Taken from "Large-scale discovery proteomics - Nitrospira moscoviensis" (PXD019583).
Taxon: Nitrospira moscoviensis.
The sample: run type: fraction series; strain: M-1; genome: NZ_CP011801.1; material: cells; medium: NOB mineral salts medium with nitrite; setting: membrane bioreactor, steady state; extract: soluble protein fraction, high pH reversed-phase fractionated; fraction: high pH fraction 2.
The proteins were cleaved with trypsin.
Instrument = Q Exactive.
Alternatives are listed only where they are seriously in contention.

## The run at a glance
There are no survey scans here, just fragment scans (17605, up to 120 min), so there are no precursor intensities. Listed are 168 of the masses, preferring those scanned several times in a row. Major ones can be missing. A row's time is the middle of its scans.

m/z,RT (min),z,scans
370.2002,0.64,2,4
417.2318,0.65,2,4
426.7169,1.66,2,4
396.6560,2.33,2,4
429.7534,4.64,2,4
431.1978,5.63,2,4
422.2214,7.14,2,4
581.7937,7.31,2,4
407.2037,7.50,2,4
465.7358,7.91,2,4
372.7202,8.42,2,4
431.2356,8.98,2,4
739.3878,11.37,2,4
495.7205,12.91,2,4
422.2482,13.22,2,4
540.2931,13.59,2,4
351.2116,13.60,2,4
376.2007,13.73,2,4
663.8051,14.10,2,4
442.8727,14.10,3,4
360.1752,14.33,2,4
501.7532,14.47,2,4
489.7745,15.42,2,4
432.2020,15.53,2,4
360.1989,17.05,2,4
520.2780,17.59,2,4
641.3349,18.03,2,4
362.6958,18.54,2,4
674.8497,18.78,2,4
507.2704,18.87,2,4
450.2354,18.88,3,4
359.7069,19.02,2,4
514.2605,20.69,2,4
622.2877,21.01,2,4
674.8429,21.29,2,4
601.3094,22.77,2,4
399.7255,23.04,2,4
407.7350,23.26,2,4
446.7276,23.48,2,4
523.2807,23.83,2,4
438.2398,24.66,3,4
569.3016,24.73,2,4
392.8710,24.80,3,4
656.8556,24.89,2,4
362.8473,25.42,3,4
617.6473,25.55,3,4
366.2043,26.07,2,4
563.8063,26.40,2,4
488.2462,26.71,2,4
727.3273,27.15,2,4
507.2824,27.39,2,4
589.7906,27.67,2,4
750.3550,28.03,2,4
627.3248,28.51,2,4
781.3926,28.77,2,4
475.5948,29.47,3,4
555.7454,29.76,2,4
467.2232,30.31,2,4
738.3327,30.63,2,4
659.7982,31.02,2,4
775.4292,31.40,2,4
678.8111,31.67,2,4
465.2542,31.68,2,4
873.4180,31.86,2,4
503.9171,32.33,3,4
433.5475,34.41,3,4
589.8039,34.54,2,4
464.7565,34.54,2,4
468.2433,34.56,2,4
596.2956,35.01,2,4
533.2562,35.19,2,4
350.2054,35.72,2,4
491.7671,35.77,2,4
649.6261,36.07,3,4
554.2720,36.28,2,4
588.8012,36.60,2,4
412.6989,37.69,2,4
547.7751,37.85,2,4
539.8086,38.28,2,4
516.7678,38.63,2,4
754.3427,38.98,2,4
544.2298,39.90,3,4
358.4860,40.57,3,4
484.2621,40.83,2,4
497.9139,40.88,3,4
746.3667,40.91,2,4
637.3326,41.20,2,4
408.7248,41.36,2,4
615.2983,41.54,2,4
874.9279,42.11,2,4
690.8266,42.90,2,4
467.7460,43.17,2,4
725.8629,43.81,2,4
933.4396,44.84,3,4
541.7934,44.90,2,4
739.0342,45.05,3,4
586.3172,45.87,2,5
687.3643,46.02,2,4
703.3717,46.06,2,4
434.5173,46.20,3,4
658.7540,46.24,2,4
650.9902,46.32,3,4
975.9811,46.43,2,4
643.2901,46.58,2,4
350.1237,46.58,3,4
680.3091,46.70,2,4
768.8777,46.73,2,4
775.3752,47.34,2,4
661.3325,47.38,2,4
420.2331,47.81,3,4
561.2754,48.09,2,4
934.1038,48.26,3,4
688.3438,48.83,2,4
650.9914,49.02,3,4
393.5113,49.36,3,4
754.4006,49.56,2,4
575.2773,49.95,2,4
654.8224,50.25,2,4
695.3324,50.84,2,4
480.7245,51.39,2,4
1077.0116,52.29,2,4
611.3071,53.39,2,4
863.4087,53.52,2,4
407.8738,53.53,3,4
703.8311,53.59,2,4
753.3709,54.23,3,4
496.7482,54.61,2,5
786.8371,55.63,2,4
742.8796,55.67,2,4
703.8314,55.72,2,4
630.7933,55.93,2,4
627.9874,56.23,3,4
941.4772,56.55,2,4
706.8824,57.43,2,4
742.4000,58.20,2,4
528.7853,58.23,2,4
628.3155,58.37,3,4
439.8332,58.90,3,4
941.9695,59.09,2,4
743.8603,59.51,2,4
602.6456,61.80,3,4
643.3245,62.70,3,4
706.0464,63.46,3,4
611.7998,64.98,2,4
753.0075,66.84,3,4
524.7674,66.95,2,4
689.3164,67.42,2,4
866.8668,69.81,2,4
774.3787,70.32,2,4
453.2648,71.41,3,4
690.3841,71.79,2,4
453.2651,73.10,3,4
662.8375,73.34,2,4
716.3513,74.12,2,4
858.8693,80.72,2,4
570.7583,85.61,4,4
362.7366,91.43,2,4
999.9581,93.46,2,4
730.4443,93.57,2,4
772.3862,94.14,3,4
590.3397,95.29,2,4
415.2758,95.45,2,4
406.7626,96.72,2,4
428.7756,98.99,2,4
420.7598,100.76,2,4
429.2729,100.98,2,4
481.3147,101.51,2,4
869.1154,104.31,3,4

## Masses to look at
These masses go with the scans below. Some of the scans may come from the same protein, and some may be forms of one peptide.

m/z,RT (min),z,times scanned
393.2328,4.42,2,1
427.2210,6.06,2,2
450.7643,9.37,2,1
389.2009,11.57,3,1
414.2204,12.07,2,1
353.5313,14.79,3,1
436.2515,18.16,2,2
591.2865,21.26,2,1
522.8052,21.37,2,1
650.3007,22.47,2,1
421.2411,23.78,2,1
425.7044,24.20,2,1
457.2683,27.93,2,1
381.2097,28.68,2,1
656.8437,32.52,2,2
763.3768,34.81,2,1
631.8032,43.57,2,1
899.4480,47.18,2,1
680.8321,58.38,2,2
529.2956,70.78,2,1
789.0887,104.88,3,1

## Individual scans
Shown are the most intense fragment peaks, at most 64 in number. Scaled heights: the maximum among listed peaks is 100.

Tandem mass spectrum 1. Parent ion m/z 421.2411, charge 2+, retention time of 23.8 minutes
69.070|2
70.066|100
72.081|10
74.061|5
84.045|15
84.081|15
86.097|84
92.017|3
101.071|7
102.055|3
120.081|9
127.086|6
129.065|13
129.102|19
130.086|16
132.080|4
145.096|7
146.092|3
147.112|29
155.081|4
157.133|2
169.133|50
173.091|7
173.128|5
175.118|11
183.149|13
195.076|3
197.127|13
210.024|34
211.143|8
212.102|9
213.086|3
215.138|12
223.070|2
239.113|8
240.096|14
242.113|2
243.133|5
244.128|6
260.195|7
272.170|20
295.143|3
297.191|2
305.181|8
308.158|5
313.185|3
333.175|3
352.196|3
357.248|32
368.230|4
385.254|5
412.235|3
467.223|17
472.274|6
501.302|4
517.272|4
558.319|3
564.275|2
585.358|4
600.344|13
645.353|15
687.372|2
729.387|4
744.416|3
Fragment ions: 70.066 [imm. P] | 86.097 [imm. L/I] | 357.248 [y3] | 147.112 [y1] | 129.102 [y1-H2O] | 467.223 [b4-H2O] | 130.086 [y1-NH3] | 84.081 [imm. K-NH3] | 84.045 [imm. Q-NH3] | 240.096 [b2-NH3] | 183.149 [int PL-CO] | 239.113 [b2-H2O] | 211.143 [int PL] | 101.071 [a1] | 260.195 [y2] | 472.274 [y4] | 585.358 [y5] | 352.196 [b3-H2O] | 412.235 [precursor-H2O(2+)] | 213.086 [int DP] | 564.275 [b5-H2O]
Ranked matches:
* QQIDPLK (0.99)

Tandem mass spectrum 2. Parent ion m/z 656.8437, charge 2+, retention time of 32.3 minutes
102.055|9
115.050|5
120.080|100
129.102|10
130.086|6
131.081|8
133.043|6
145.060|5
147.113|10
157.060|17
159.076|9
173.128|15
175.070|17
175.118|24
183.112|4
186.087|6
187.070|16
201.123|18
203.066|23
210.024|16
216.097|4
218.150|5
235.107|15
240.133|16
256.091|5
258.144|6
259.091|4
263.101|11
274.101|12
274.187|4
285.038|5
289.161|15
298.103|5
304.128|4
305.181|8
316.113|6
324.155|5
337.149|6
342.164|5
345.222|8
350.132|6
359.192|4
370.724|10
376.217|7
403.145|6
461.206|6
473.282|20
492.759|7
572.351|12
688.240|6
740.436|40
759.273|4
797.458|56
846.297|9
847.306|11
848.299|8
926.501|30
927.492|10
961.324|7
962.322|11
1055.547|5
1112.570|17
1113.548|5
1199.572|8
Fragment ions: 797.458 [y8] | 740.436 [y7] | 926.501 [y9] | 175.118 [y1] | 473.282 [y4] | 201.123 [b2] | 1112.570 [y11] | 240.133 [b3-H2O] | 173.128 [a2] | 572.351 [y5] | 274.101 [int SGE] | 370.724 [y7(2+)] | 102.055 [imm. E] | 345.222 [y3] | 403.145 [int SGEE] | 258.144 [b3] | 316.113 [int GEE] | 298.103 [int GEE-H2O] | 1055.547 [y10] | 256.091 [int SGE-H2O] | 274.187 [y2] | 183.112 [b2-H2O]
Ranked matches:
* LSGEEGPAVQAVR (0.99)

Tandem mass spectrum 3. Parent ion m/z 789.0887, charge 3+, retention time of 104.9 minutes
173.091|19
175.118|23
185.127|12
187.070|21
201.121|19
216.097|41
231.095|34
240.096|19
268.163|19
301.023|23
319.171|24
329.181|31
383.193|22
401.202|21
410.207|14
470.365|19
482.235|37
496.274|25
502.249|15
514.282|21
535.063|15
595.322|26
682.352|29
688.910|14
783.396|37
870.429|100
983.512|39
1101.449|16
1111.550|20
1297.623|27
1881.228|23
Fragment ions: 870.429 [y8] | 216.097 [int SQ] | 983.512 [y9] | 482.235 [y4] | 783.396 [y7] | 329.181 [int ISQ] | 682.352 [y6] | 1297.623 [y12] | 595.322 [y5] | 496.274 [b5-H2O] | 319.171 [y3] | 175.118 [y1] | 383.193 [b4-H2O] | 514.282 [b5] | 187.070 [int GE] | 401.202 [b4] | 173.091 [b2] | 201.121 [int IS] | 268.163 [b3-H2O]
Ranked matches:
* ATIDLISQILGEQLSTSIYSGR (0.99)

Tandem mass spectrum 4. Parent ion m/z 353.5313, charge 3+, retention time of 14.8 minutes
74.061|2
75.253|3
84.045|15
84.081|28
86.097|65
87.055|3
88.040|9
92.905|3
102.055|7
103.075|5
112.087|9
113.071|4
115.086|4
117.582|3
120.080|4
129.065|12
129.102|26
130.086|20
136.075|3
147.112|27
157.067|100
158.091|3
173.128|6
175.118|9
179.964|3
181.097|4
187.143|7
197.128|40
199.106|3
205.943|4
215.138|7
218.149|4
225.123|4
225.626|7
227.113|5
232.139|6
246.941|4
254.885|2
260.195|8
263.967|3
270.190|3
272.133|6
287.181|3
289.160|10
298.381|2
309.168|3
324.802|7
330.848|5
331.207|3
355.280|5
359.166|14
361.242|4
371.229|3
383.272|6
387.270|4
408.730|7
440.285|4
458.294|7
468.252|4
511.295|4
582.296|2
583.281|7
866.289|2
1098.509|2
Fragment ions: 86.097 [imm. L/I] | 84.081 [imm. K-NH3] | 147.112 [y1] | 129.102 [y1-H2O] | 130.086 [y1-NH3] | 84.045 [imm. E-H2O] | 359.166 [int SRD] | 112.087 [imm. R-NH3] | 88.040 [imm. D] | 260.195 [y2] | 215.138 [a2] | 583.281 [b5-H2O] | 408.730 [y7(2+)] | 102.055 [a1] | 458.294 [y4] | 361.242 [y3] | 468.252 [b4-H2O] | 440.285 [y4-H2O] | 225.123 [b2-H2O] | 74.061 [y1(2+)]
Ranked matches:
* EISRDPTLK (0.99)

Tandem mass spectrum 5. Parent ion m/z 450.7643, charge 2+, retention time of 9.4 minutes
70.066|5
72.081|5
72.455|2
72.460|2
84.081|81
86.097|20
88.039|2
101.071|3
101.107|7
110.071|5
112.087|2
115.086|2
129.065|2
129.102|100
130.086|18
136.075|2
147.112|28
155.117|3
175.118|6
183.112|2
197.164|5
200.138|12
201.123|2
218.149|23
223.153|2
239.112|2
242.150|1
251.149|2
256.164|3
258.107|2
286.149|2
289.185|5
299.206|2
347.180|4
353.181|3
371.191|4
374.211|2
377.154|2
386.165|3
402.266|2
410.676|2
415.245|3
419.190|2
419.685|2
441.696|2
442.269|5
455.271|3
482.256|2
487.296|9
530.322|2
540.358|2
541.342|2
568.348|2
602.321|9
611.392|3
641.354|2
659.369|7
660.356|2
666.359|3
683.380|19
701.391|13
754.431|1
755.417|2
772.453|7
Fragment ions: 129.102 [y1-H2O] | 84.081 [imm. K-NH3] | 147.112 [y1] | 218.149 [y2] | 86.097 [imm. L/I] | 683.380 [b6] | 130.086 [y1-NH3] | 101.107 [imm. K] | 666.359 [b6-NH3] | 455.271 [b4] | 101.071 [imm. Q] | 568.348 [b5] | 540.358 [a5] | 201.123 [y2-NH3] | 88.039 [imm. D] | 112.087 [imm. R-NH3]
Ranked matches:
* RQGLIDAK (0.85)
Likely interfering peptide: AKVDLAQR, 2+, precursor 450.77. Ions: 175.118 [y1] | 200.138 [b2] | 299.206 [b3] | 374.211 [y3] | 487.296 [y4] | 602.321 [y5] | 701.391 [y6]

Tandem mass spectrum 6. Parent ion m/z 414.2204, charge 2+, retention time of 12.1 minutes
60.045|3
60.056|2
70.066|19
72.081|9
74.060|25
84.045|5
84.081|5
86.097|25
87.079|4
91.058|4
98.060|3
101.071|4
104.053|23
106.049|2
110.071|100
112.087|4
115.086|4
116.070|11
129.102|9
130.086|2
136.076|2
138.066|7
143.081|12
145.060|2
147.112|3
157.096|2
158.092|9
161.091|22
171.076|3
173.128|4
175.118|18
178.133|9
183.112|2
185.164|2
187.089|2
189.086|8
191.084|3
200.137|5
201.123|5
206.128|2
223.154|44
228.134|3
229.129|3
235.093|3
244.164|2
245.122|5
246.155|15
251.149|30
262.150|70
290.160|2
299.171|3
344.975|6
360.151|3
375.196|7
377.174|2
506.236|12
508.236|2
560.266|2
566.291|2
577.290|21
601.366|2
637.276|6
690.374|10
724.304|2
Fragment ions: 110.071 [imm. H] | 262.150 [y2] | 223.154 [a2] | 251.149 [b2] | 86.097 [imm. L/I] | 577.290 [y5] | 175.118 [y1] | 690.374 [y6] | 158.092 [y1-NH3] | 201.123 [int LS] | 245.122 [y2-NH3] | 112.087 [imm. R-NH3] | 173.128 [int LS-CO] | 360.151 [y3-NH3] | 60.045 [imm. S] | 566.291 [b5] | 183.112 [int LS-H2O] | 560.266 [y5-NH3] | 377.174 [y3]
Ranked matches:
* HLSLDSR (0.99)
Likely interfering peptide: TSMMEAR, 2+, precursor 413.18. Ions: 189.086 [b2] | 246.155 [y2] | 375.196 [y3] | 506.236 [y4] | 637.276 [y5] | 724.304 [y6]

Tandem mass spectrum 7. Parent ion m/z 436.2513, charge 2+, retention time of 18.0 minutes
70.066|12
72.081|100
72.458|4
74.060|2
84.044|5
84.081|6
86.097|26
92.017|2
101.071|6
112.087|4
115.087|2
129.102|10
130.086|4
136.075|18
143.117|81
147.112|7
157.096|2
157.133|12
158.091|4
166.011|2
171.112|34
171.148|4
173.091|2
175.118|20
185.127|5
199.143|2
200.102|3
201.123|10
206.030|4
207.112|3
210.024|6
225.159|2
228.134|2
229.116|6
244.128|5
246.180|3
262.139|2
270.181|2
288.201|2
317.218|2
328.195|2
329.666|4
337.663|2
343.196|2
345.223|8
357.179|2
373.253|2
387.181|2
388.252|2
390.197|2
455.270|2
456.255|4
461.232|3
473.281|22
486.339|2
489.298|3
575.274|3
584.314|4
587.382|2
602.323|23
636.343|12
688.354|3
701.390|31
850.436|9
Fragment ions: 72.081 [imm. V] | 143.117 [a2] | 171.112 [b2] | 701.390 [y6] | 86.097 [imm. L/I] | 602.323 [y5] | 473.281 [y4] | 175.118 [y1] | 201.123 [int VE-CO] | 345.223 [y3] | 229.116 [int VE] | 101.071 [imm. Q] | 84.044 [imm. E-H2O] | 456.255 [y4-NH3] | 584.314 [y5-H2O] | 158.091 [y1-NH3] | 171.148 [int VV-CO] | 112.087 [imm. R-NH3] | 328.195 [y3-NH3] | 455.270 [y4-H2O] | 270.181 [b3] | 288.201 [y2] | 199.143 [int VV]
Ranked matches:
* AVVEQGLR (0.99)

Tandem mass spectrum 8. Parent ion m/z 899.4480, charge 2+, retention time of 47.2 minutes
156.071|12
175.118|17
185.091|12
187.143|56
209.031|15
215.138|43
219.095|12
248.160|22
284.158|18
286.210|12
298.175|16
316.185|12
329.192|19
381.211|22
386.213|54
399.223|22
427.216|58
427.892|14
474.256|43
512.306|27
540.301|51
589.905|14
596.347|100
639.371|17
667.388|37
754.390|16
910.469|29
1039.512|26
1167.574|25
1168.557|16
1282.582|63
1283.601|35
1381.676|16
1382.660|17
Fragment ions: 596.347 [y6] | 1282.582 [y12] | 187.143 [a2] | 386.213 [y4] | 215.138 [b2] | 667.388 [y7] | 910.469 [y9] | 1039.512 [y10] | 1167.574 [y11] | 399.223 [b4-H2O] | 329.192 [y3] | 175.118 [y1] | 1381.676 [y13] | 298.175 [b3-H2O] | 316.185 [b3]
Ranked matches:
* TLTTVDQENEAPLGPGR (0.99)

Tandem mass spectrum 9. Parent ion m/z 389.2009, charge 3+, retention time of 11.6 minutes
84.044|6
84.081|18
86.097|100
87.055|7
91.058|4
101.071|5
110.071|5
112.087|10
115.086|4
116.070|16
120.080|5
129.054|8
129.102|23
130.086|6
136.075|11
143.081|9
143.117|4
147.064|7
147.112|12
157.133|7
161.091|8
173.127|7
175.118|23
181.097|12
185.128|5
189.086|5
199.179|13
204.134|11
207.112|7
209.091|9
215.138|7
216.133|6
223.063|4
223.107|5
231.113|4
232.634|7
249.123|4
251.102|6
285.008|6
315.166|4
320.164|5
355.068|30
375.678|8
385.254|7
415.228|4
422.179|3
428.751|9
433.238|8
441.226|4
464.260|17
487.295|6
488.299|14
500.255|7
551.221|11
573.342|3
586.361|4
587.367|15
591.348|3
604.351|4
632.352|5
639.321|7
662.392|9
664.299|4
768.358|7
Fragment ions: 86.097 [imm. L/I] | 129.102 [y1-H2O] | 84.081 [imm. K-NH3] | 147.112 [y1] | 375.678 [y7-H2O(2+)] | 639.321 [y6] | 87.055 [a1] | 768.358 [y7] | 130.086 [y1-NH3] | 84.044 [imm. E-H2O] | 110.071 [imm. H] | 320.164 [y6(2+)] | 441.226 [y8(2+)] | 415.228 [y4]
Ranked matches:
* NGLIESHNGPK (0.99)

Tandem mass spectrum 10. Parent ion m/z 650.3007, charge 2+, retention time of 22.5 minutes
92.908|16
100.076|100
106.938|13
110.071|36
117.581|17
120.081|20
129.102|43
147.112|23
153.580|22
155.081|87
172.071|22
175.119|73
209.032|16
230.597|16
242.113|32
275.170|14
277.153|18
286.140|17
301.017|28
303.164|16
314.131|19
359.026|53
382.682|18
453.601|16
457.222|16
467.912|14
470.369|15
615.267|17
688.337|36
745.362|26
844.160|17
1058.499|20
Fragment ions: no ion series assigned
Ranked matches: unidentified

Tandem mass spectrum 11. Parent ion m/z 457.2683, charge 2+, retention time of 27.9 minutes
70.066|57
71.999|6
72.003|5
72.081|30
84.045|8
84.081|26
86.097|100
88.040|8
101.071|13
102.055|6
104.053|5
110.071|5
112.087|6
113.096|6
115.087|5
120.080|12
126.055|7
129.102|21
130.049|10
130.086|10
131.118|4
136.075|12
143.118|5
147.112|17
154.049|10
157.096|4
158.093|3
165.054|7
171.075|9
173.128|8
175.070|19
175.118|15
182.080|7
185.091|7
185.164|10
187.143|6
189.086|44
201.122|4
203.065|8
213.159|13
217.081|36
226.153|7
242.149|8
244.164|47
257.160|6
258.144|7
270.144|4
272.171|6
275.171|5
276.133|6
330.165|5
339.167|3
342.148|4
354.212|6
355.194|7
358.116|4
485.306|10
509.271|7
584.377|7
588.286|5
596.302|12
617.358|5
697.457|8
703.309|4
Fragment ions: 86.097 [imm. L/I] | 70.066 [imm. P] | 244.164 [y2] | 189.086 [a2] | 217.081 [b2] | 72.081 [imm. V] | 84.081 [imm. K-NH3] | 129.102 [y1-H2O] | 147.112 [y1] | 101.071 [imm. Q] | 213.159 [int LV] | 130.086 [y1-NH3] | 485.306 [y4] | 185.164 [int LV-CO] | 697.457 [y6] | 84.045 [imm. E-H2O] | 242.149 [int LQ] | 584.377 [y5] | 355.194 [y3-NH3] | 226.153 [y2-H2O] | 102.055 [imm. E] | 354.212 [y3-H2O] | 330.165 [b3]
Ranked matches:
* SELVLQPK (0.99)

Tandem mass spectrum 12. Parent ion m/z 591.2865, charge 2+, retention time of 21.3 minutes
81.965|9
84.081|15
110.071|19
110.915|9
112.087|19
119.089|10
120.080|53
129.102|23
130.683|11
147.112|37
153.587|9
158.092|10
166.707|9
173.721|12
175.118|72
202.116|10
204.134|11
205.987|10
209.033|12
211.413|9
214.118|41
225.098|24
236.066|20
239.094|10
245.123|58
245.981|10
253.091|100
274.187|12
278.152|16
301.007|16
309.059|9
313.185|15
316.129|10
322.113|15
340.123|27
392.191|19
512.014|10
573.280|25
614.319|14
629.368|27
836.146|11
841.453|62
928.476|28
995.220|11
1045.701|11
Fragment ions: 253.091 [b2] | 175.118 [y1] | 841.453 [y8] | 214.118 [int GGV] | 928.476 [y9] | 629.368 [y6] | 340.123 [b3] | 225.098 [a2] | 110.071 [imm. H] | 112.087 [imm. R-NH3] | 322.113 [b3-H2O] | 274.187 [y2] | 158.092 [y1-NH3]
Ranked matches:
* DHSPDQLGGVR isolated at M+1 (0.99)

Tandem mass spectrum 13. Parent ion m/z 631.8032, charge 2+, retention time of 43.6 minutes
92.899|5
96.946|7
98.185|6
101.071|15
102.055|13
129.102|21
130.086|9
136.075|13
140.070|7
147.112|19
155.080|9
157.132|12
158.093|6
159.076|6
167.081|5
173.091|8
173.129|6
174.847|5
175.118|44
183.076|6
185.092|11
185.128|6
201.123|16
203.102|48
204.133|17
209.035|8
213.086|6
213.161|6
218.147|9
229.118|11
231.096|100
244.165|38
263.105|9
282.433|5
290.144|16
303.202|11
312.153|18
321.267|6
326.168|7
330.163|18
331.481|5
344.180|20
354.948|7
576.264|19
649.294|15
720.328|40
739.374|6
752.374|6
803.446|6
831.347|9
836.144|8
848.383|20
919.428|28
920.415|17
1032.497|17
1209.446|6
Fragment ions: 231.096 [b2] | 203.102 [a2] | 175.118 [y1] | 720.328 [y6] | 919.428 [y8] | 848.383 [y7] | 344.180 [b3] | 201.123 [int VE-CO] | 290.144 [y2] | 101.071 [imm. Q] | 649.294 [y5] | 102.055 [imm. E] | 157.132 [int LA-CO] | 229.118 [int VE] | 326.168 [b3-H2O] | 213.086 [b2-H2O] | 185.128 [int LA] | 158.093 [y1-NH3]
Ranked matches:
* TELAQAMVEDR (0.99)

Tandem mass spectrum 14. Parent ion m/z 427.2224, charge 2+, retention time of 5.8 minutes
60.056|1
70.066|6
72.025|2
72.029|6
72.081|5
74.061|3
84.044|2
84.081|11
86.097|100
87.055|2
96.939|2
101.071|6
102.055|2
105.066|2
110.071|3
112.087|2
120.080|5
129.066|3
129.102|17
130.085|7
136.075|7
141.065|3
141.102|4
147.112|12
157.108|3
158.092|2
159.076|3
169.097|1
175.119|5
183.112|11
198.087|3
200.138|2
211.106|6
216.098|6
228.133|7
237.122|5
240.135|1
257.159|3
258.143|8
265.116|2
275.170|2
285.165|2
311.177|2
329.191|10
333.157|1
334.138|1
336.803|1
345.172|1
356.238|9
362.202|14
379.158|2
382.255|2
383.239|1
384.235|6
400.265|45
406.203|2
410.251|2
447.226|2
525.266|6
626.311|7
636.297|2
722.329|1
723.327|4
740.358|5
Fragment ions: 86.097 [imm. L/I] | 129.102 [y1-H2O] | 362.202 [y3] | 147.112 [y1] | 84.081 [imm. K-NH3] | 258.143 [y2-NH3] | 626.311 [y5] | 228.133 [b2] | 130.085 [y1-NH3] | 136.075 [imm. Y] | 216.098 [int NT] | 101.071 [imm. Q] | 211.106 [b2-NH3] | 525.266 [y4] | 740.358 [y6] | 237.122 [int TY-CO] | 723.327 [y6-NH3] | 74.061 [imm. T] | 198.087 [int NT-H2O] | 257.159 [y2-H2O] | 265.116 [int TY] | 84.044 [imm. Q-NH3] | 200.138 [a2] | 275.170 [y2] | 87.055 [imm. N] | 379.158 [int NTY] | 345.172 [y3-NH3]
Ranked matches:
* LNTYSQK (0.99)

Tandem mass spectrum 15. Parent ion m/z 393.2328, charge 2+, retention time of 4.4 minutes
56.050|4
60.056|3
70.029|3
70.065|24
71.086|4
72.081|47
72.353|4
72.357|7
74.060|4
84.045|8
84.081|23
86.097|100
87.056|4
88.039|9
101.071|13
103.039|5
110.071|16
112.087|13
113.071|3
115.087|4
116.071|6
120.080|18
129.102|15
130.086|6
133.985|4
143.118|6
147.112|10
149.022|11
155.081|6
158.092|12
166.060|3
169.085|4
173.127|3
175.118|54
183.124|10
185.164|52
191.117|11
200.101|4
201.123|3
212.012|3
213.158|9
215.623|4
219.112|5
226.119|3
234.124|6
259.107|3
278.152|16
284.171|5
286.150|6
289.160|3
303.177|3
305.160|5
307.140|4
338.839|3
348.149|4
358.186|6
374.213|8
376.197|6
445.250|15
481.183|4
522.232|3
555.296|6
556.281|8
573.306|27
Fragment ions: 86.097 [imm. L/I] | 175.118 [y1] | 185.164 [a2] | 72.081 [imm. V] | 573.306 [y5] | 445.250 [y4] | 101.071 [imm. Q] | 112.087 [imm. R-NH3] | 158.092 [y1-NH3] | 213.158 [b2] | 374.213 [y3] | 84.045 [imm. Q-NH3] | 556.281 [y5-NH3] | 286.150 [y2-NH3] | 200.101 [int QA] | 303.177 [y2]
Ranked matches:
* LVQAAQR (0.85)

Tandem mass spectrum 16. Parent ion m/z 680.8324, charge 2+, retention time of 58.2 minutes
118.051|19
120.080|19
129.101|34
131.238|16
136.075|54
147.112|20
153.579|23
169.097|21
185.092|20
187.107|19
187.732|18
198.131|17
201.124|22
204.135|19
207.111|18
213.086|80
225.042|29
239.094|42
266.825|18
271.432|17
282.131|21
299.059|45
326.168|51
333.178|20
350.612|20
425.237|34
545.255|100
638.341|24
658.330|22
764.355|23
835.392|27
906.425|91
Fragment ions: 545.255 [y5] | 136.075 [imm. Y] | 326.168 [int PDL] | 129.101 [y1-H2O] | 425.237 [int PDLV] | 658.330 [y6] | 147.112 [y1] | 333.178 [y3] | 187.107 [y2-NH3] | 204.135 [y2]
Ranked matches:
* YDPDLVIPDEGK (0.90)

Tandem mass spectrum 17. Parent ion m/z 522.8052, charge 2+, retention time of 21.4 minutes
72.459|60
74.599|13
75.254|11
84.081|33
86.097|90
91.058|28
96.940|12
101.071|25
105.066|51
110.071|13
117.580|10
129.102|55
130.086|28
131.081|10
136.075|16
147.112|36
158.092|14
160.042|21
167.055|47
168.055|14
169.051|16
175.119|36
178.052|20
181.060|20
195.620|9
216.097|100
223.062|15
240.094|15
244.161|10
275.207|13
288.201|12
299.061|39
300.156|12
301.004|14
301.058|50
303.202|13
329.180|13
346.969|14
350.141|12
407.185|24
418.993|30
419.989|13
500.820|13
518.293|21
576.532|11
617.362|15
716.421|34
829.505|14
Fragment ions: 216.097 [b2] | 86.097 [imm. L/I] | 129.102 [y1-H2O] | 147.112 [y1] | 716.421 [y7] | 84.081 [imm. K-NH3] | 130.086 [y1-NH3] | 101.071 [imm. Q] | 518.293 [y5] | 617.362 [y6] | 829.505 [y8] | 303.202 [y3] | 329.180 [b3]
Ranked matches:
* SQIVVSQGVK (0.99)

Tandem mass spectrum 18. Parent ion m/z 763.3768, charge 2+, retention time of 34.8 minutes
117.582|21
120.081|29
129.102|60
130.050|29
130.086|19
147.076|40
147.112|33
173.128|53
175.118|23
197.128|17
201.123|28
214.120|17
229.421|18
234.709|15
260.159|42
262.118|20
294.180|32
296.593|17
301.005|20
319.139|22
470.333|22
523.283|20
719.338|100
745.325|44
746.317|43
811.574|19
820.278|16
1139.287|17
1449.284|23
Fragment ions: no ion series assigned
Ranked matches: unassigned

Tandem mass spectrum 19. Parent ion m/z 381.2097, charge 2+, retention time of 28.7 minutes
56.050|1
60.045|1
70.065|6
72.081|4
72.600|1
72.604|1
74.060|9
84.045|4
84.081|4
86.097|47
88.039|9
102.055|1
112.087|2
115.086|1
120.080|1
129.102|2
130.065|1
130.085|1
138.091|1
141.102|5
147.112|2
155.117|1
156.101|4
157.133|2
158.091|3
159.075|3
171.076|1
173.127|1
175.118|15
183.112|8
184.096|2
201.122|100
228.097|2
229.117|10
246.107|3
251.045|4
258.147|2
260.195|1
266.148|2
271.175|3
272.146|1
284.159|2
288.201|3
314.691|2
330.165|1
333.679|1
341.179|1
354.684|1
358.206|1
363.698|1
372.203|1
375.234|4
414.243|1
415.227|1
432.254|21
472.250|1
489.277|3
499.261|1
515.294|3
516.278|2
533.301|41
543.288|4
Fragment ions: 201.122 [a2] | 86.097 [imm. L/I] | 533.301 [y5] | 432.254 [y4] | 175.118 [y1] | 229.117 [b2] | 74.060 [imm. T] | 88.039 [a1] | 375.234 [y3] | 158.091 [y1-NH3] | 288.201 [y2] | 246.107 [int TGS] | 271.175 [y2-NH3] | 515.294 [y5-H2O] | 159.075 [int TG] | 112.087 [imm. R-NH3] | 516.278 [y5-NH3] | 314.691 [y6-H2O(2+)] | 228.097 [int TGS-H2O] | 258.147 [y5-H2O(2+)] | 60.045 [imm. S] | 415.227 [y4-NH3] | 358.206 [y3-NH3] | 372.203 [precursor-H2O(2+)] | 330.165 [b3] | 414.243 [y4-H2O]
Ranked matches:
* DLTGSLR (0.99)

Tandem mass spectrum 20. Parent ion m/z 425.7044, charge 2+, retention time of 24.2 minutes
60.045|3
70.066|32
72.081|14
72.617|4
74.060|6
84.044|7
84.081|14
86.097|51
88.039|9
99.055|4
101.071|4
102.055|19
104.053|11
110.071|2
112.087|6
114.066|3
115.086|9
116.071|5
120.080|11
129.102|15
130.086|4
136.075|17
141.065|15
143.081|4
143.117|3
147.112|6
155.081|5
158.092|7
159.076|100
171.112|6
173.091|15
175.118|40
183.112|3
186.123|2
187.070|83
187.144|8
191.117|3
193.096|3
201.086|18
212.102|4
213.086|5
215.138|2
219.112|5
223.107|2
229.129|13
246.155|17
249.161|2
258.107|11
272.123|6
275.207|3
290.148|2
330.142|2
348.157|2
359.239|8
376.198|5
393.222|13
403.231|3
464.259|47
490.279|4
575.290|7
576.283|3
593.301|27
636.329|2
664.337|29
Fragment ions: 159.076 [a2] | 187.070 [b2] | 464.259 [y4] | 175.118 [y1] | 664.337 [y6] | 593.301 [y5] | 102.055 [imm. E] | 201.086 [int AE] | 246.155 [y2] | 173.091 [int AE-CO] | 393.222 [y3] | 229.129 [y2-NH3] | 258.107 [b3] | 120.080 [imm. F] | 88.039 [a1] | 115.086 [int AA-CO] | 575.290 [y5-H2O] | 158.092 [y1-NH3] | 84.044 [imm. E-H2O] | 272.123 [int AAE] | 112.087 [imm. R-NH3] | 376.198 [y3-NH3] | 219.112 [int AF] | 143.081 [int AA] | 191.117 [int AF-CO] | 290.148 [int AFA] | 348.157 [int EAF] | 330.142 [int EAF-H2O]
Ranked matches:
* DAAEAFAR (0.99)

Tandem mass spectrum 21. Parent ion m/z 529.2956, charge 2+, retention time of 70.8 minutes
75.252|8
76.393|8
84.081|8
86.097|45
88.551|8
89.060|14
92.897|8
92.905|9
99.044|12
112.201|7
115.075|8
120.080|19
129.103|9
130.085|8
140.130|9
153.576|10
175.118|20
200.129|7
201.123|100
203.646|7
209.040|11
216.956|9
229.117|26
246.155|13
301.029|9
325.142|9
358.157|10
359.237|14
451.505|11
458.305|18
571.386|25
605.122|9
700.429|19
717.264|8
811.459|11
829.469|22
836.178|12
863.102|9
Fragment ions: 201.123 [a2] | 86.097 [imm. L/I] | 229.117 [b2] | 571.386 [y5] | 829.469 [y7] | 175.118 [y1] | 700.429 [y6] | 458.305 [y4] | 359.237 [y3] | 246.155 [y2] | 811.459 [y7-H2O] | 358.157 [b3]
Ranked matches:
* DLEEIVLAR (0.99)

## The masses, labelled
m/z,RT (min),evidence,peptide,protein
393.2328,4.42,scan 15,LVQAAQR,-
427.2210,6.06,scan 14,LNTYSQK,GmrSD restriction endonucleases N-terminal domain-containing protein (A0A0K2GA33)
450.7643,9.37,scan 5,RQGLIDAK,Uncharacterized protein (A0A0K2G9G2)
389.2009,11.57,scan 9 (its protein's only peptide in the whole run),NGLIESHNGPK,Putative Transcription factor IscR (A0A0K2GIK0) (rests on one peptide)
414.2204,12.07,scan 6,HLSLDSR,murF
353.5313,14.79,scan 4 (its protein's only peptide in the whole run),EISRDPTLK,pafA (rests on one peptide)
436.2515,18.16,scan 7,AVVEQGLR,Antitoxin VapB11 (A0A0K2GHL0)
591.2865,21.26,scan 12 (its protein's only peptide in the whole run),DHSPDQLGGVR isolated at M+1,"Putative Nitrite oxidoreductase, membrane subunit (A0A0K2GHZ1) (rests on one peptide)"
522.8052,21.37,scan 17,SQIVVSQGVK,murF
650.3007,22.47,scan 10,unlabelled,-
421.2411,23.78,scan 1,QQIDPLK,GmrSD restriction endonucleases N-terminal domain-containing protein (A0A0K2GA33)
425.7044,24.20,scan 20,DAAEAFAR,aldehyde dehydrogenase (NAD(+)) (A0A0K2GIL8)
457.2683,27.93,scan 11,SELVLQPK,GmrSD restriction endonucleases N-terminal domain-containing protein (A0A0K2GA33)
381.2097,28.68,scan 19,DLTGSLR,Uncharacterized protein (A0A0K2G9G2)
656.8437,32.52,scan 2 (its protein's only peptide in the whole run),LSGEEGPAVQAVR,yqgF (rests on one peptide)
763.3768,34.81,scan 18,unlabelled,-
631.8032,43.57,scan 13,TELAQAMVEDR,aldehyde dehydrogenase (NAD(+)) (A0A0K2GIL8)
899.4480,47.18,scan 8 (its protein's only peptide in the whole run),TLTTVDQENEAPLGPGR,"Putative Nitrite oxidoreductase, membrane subunit (A0A0K2GHZ1) (rests on one peptide)"
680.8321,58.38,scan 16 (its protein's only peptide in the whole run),YDPDLVIPDEGK,uvrA (rests on one peptide)
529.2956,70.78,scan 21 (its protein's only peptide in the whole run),DLEEIVLAR,purU (rests on one peptide)
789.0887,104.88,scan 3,ATIDLISQILGEQLSTSIYSGR,GmrSD restriction endonucleases N-terminal domain-containing protein (A0A0K2GA33)

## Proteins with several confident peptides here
- Scans 1, 3, 11 and 14: 4 peptides of GmrSD restriction endonucleases N-terminal domain-containing protein (NITMOv2_1306, A0A0K2GA33). These scans cover residues 21-28, 60-66, 147-153 and 244-265 of its 352 residues.
- Scans 5 and 19: 2 peptides of Uncharacterized protein (NITMOv2_1180, A0A0K2G9G2). These scans cover residues 61-68 and 115-121 of its 151 residues.
- Scans 6 and 17: 2 peptides of UDP-N-acetylmuramoyl-tripeptide--D-alanyl-D-alanine ligase (murF, A0A0K2G873). These scans cover residues 32-38 and 336-345 of its 481 residues.
- Scans 8 and 12: 2 peptides of Putative Nitrite oxidoreductase, membrane subunit (NITMOv2_4208, A0A0K2GHZ1). These scans cover residues 150-160 and 210-226 of its 262 residues.
- Scans 13 and 20: 2 peptides of aldehyde dehydrogenase (NAD(+)) (NITMOv2_4411, A0A0K2GIL8). These scans cover residues 63-70 and 224-234 of its 508 residues.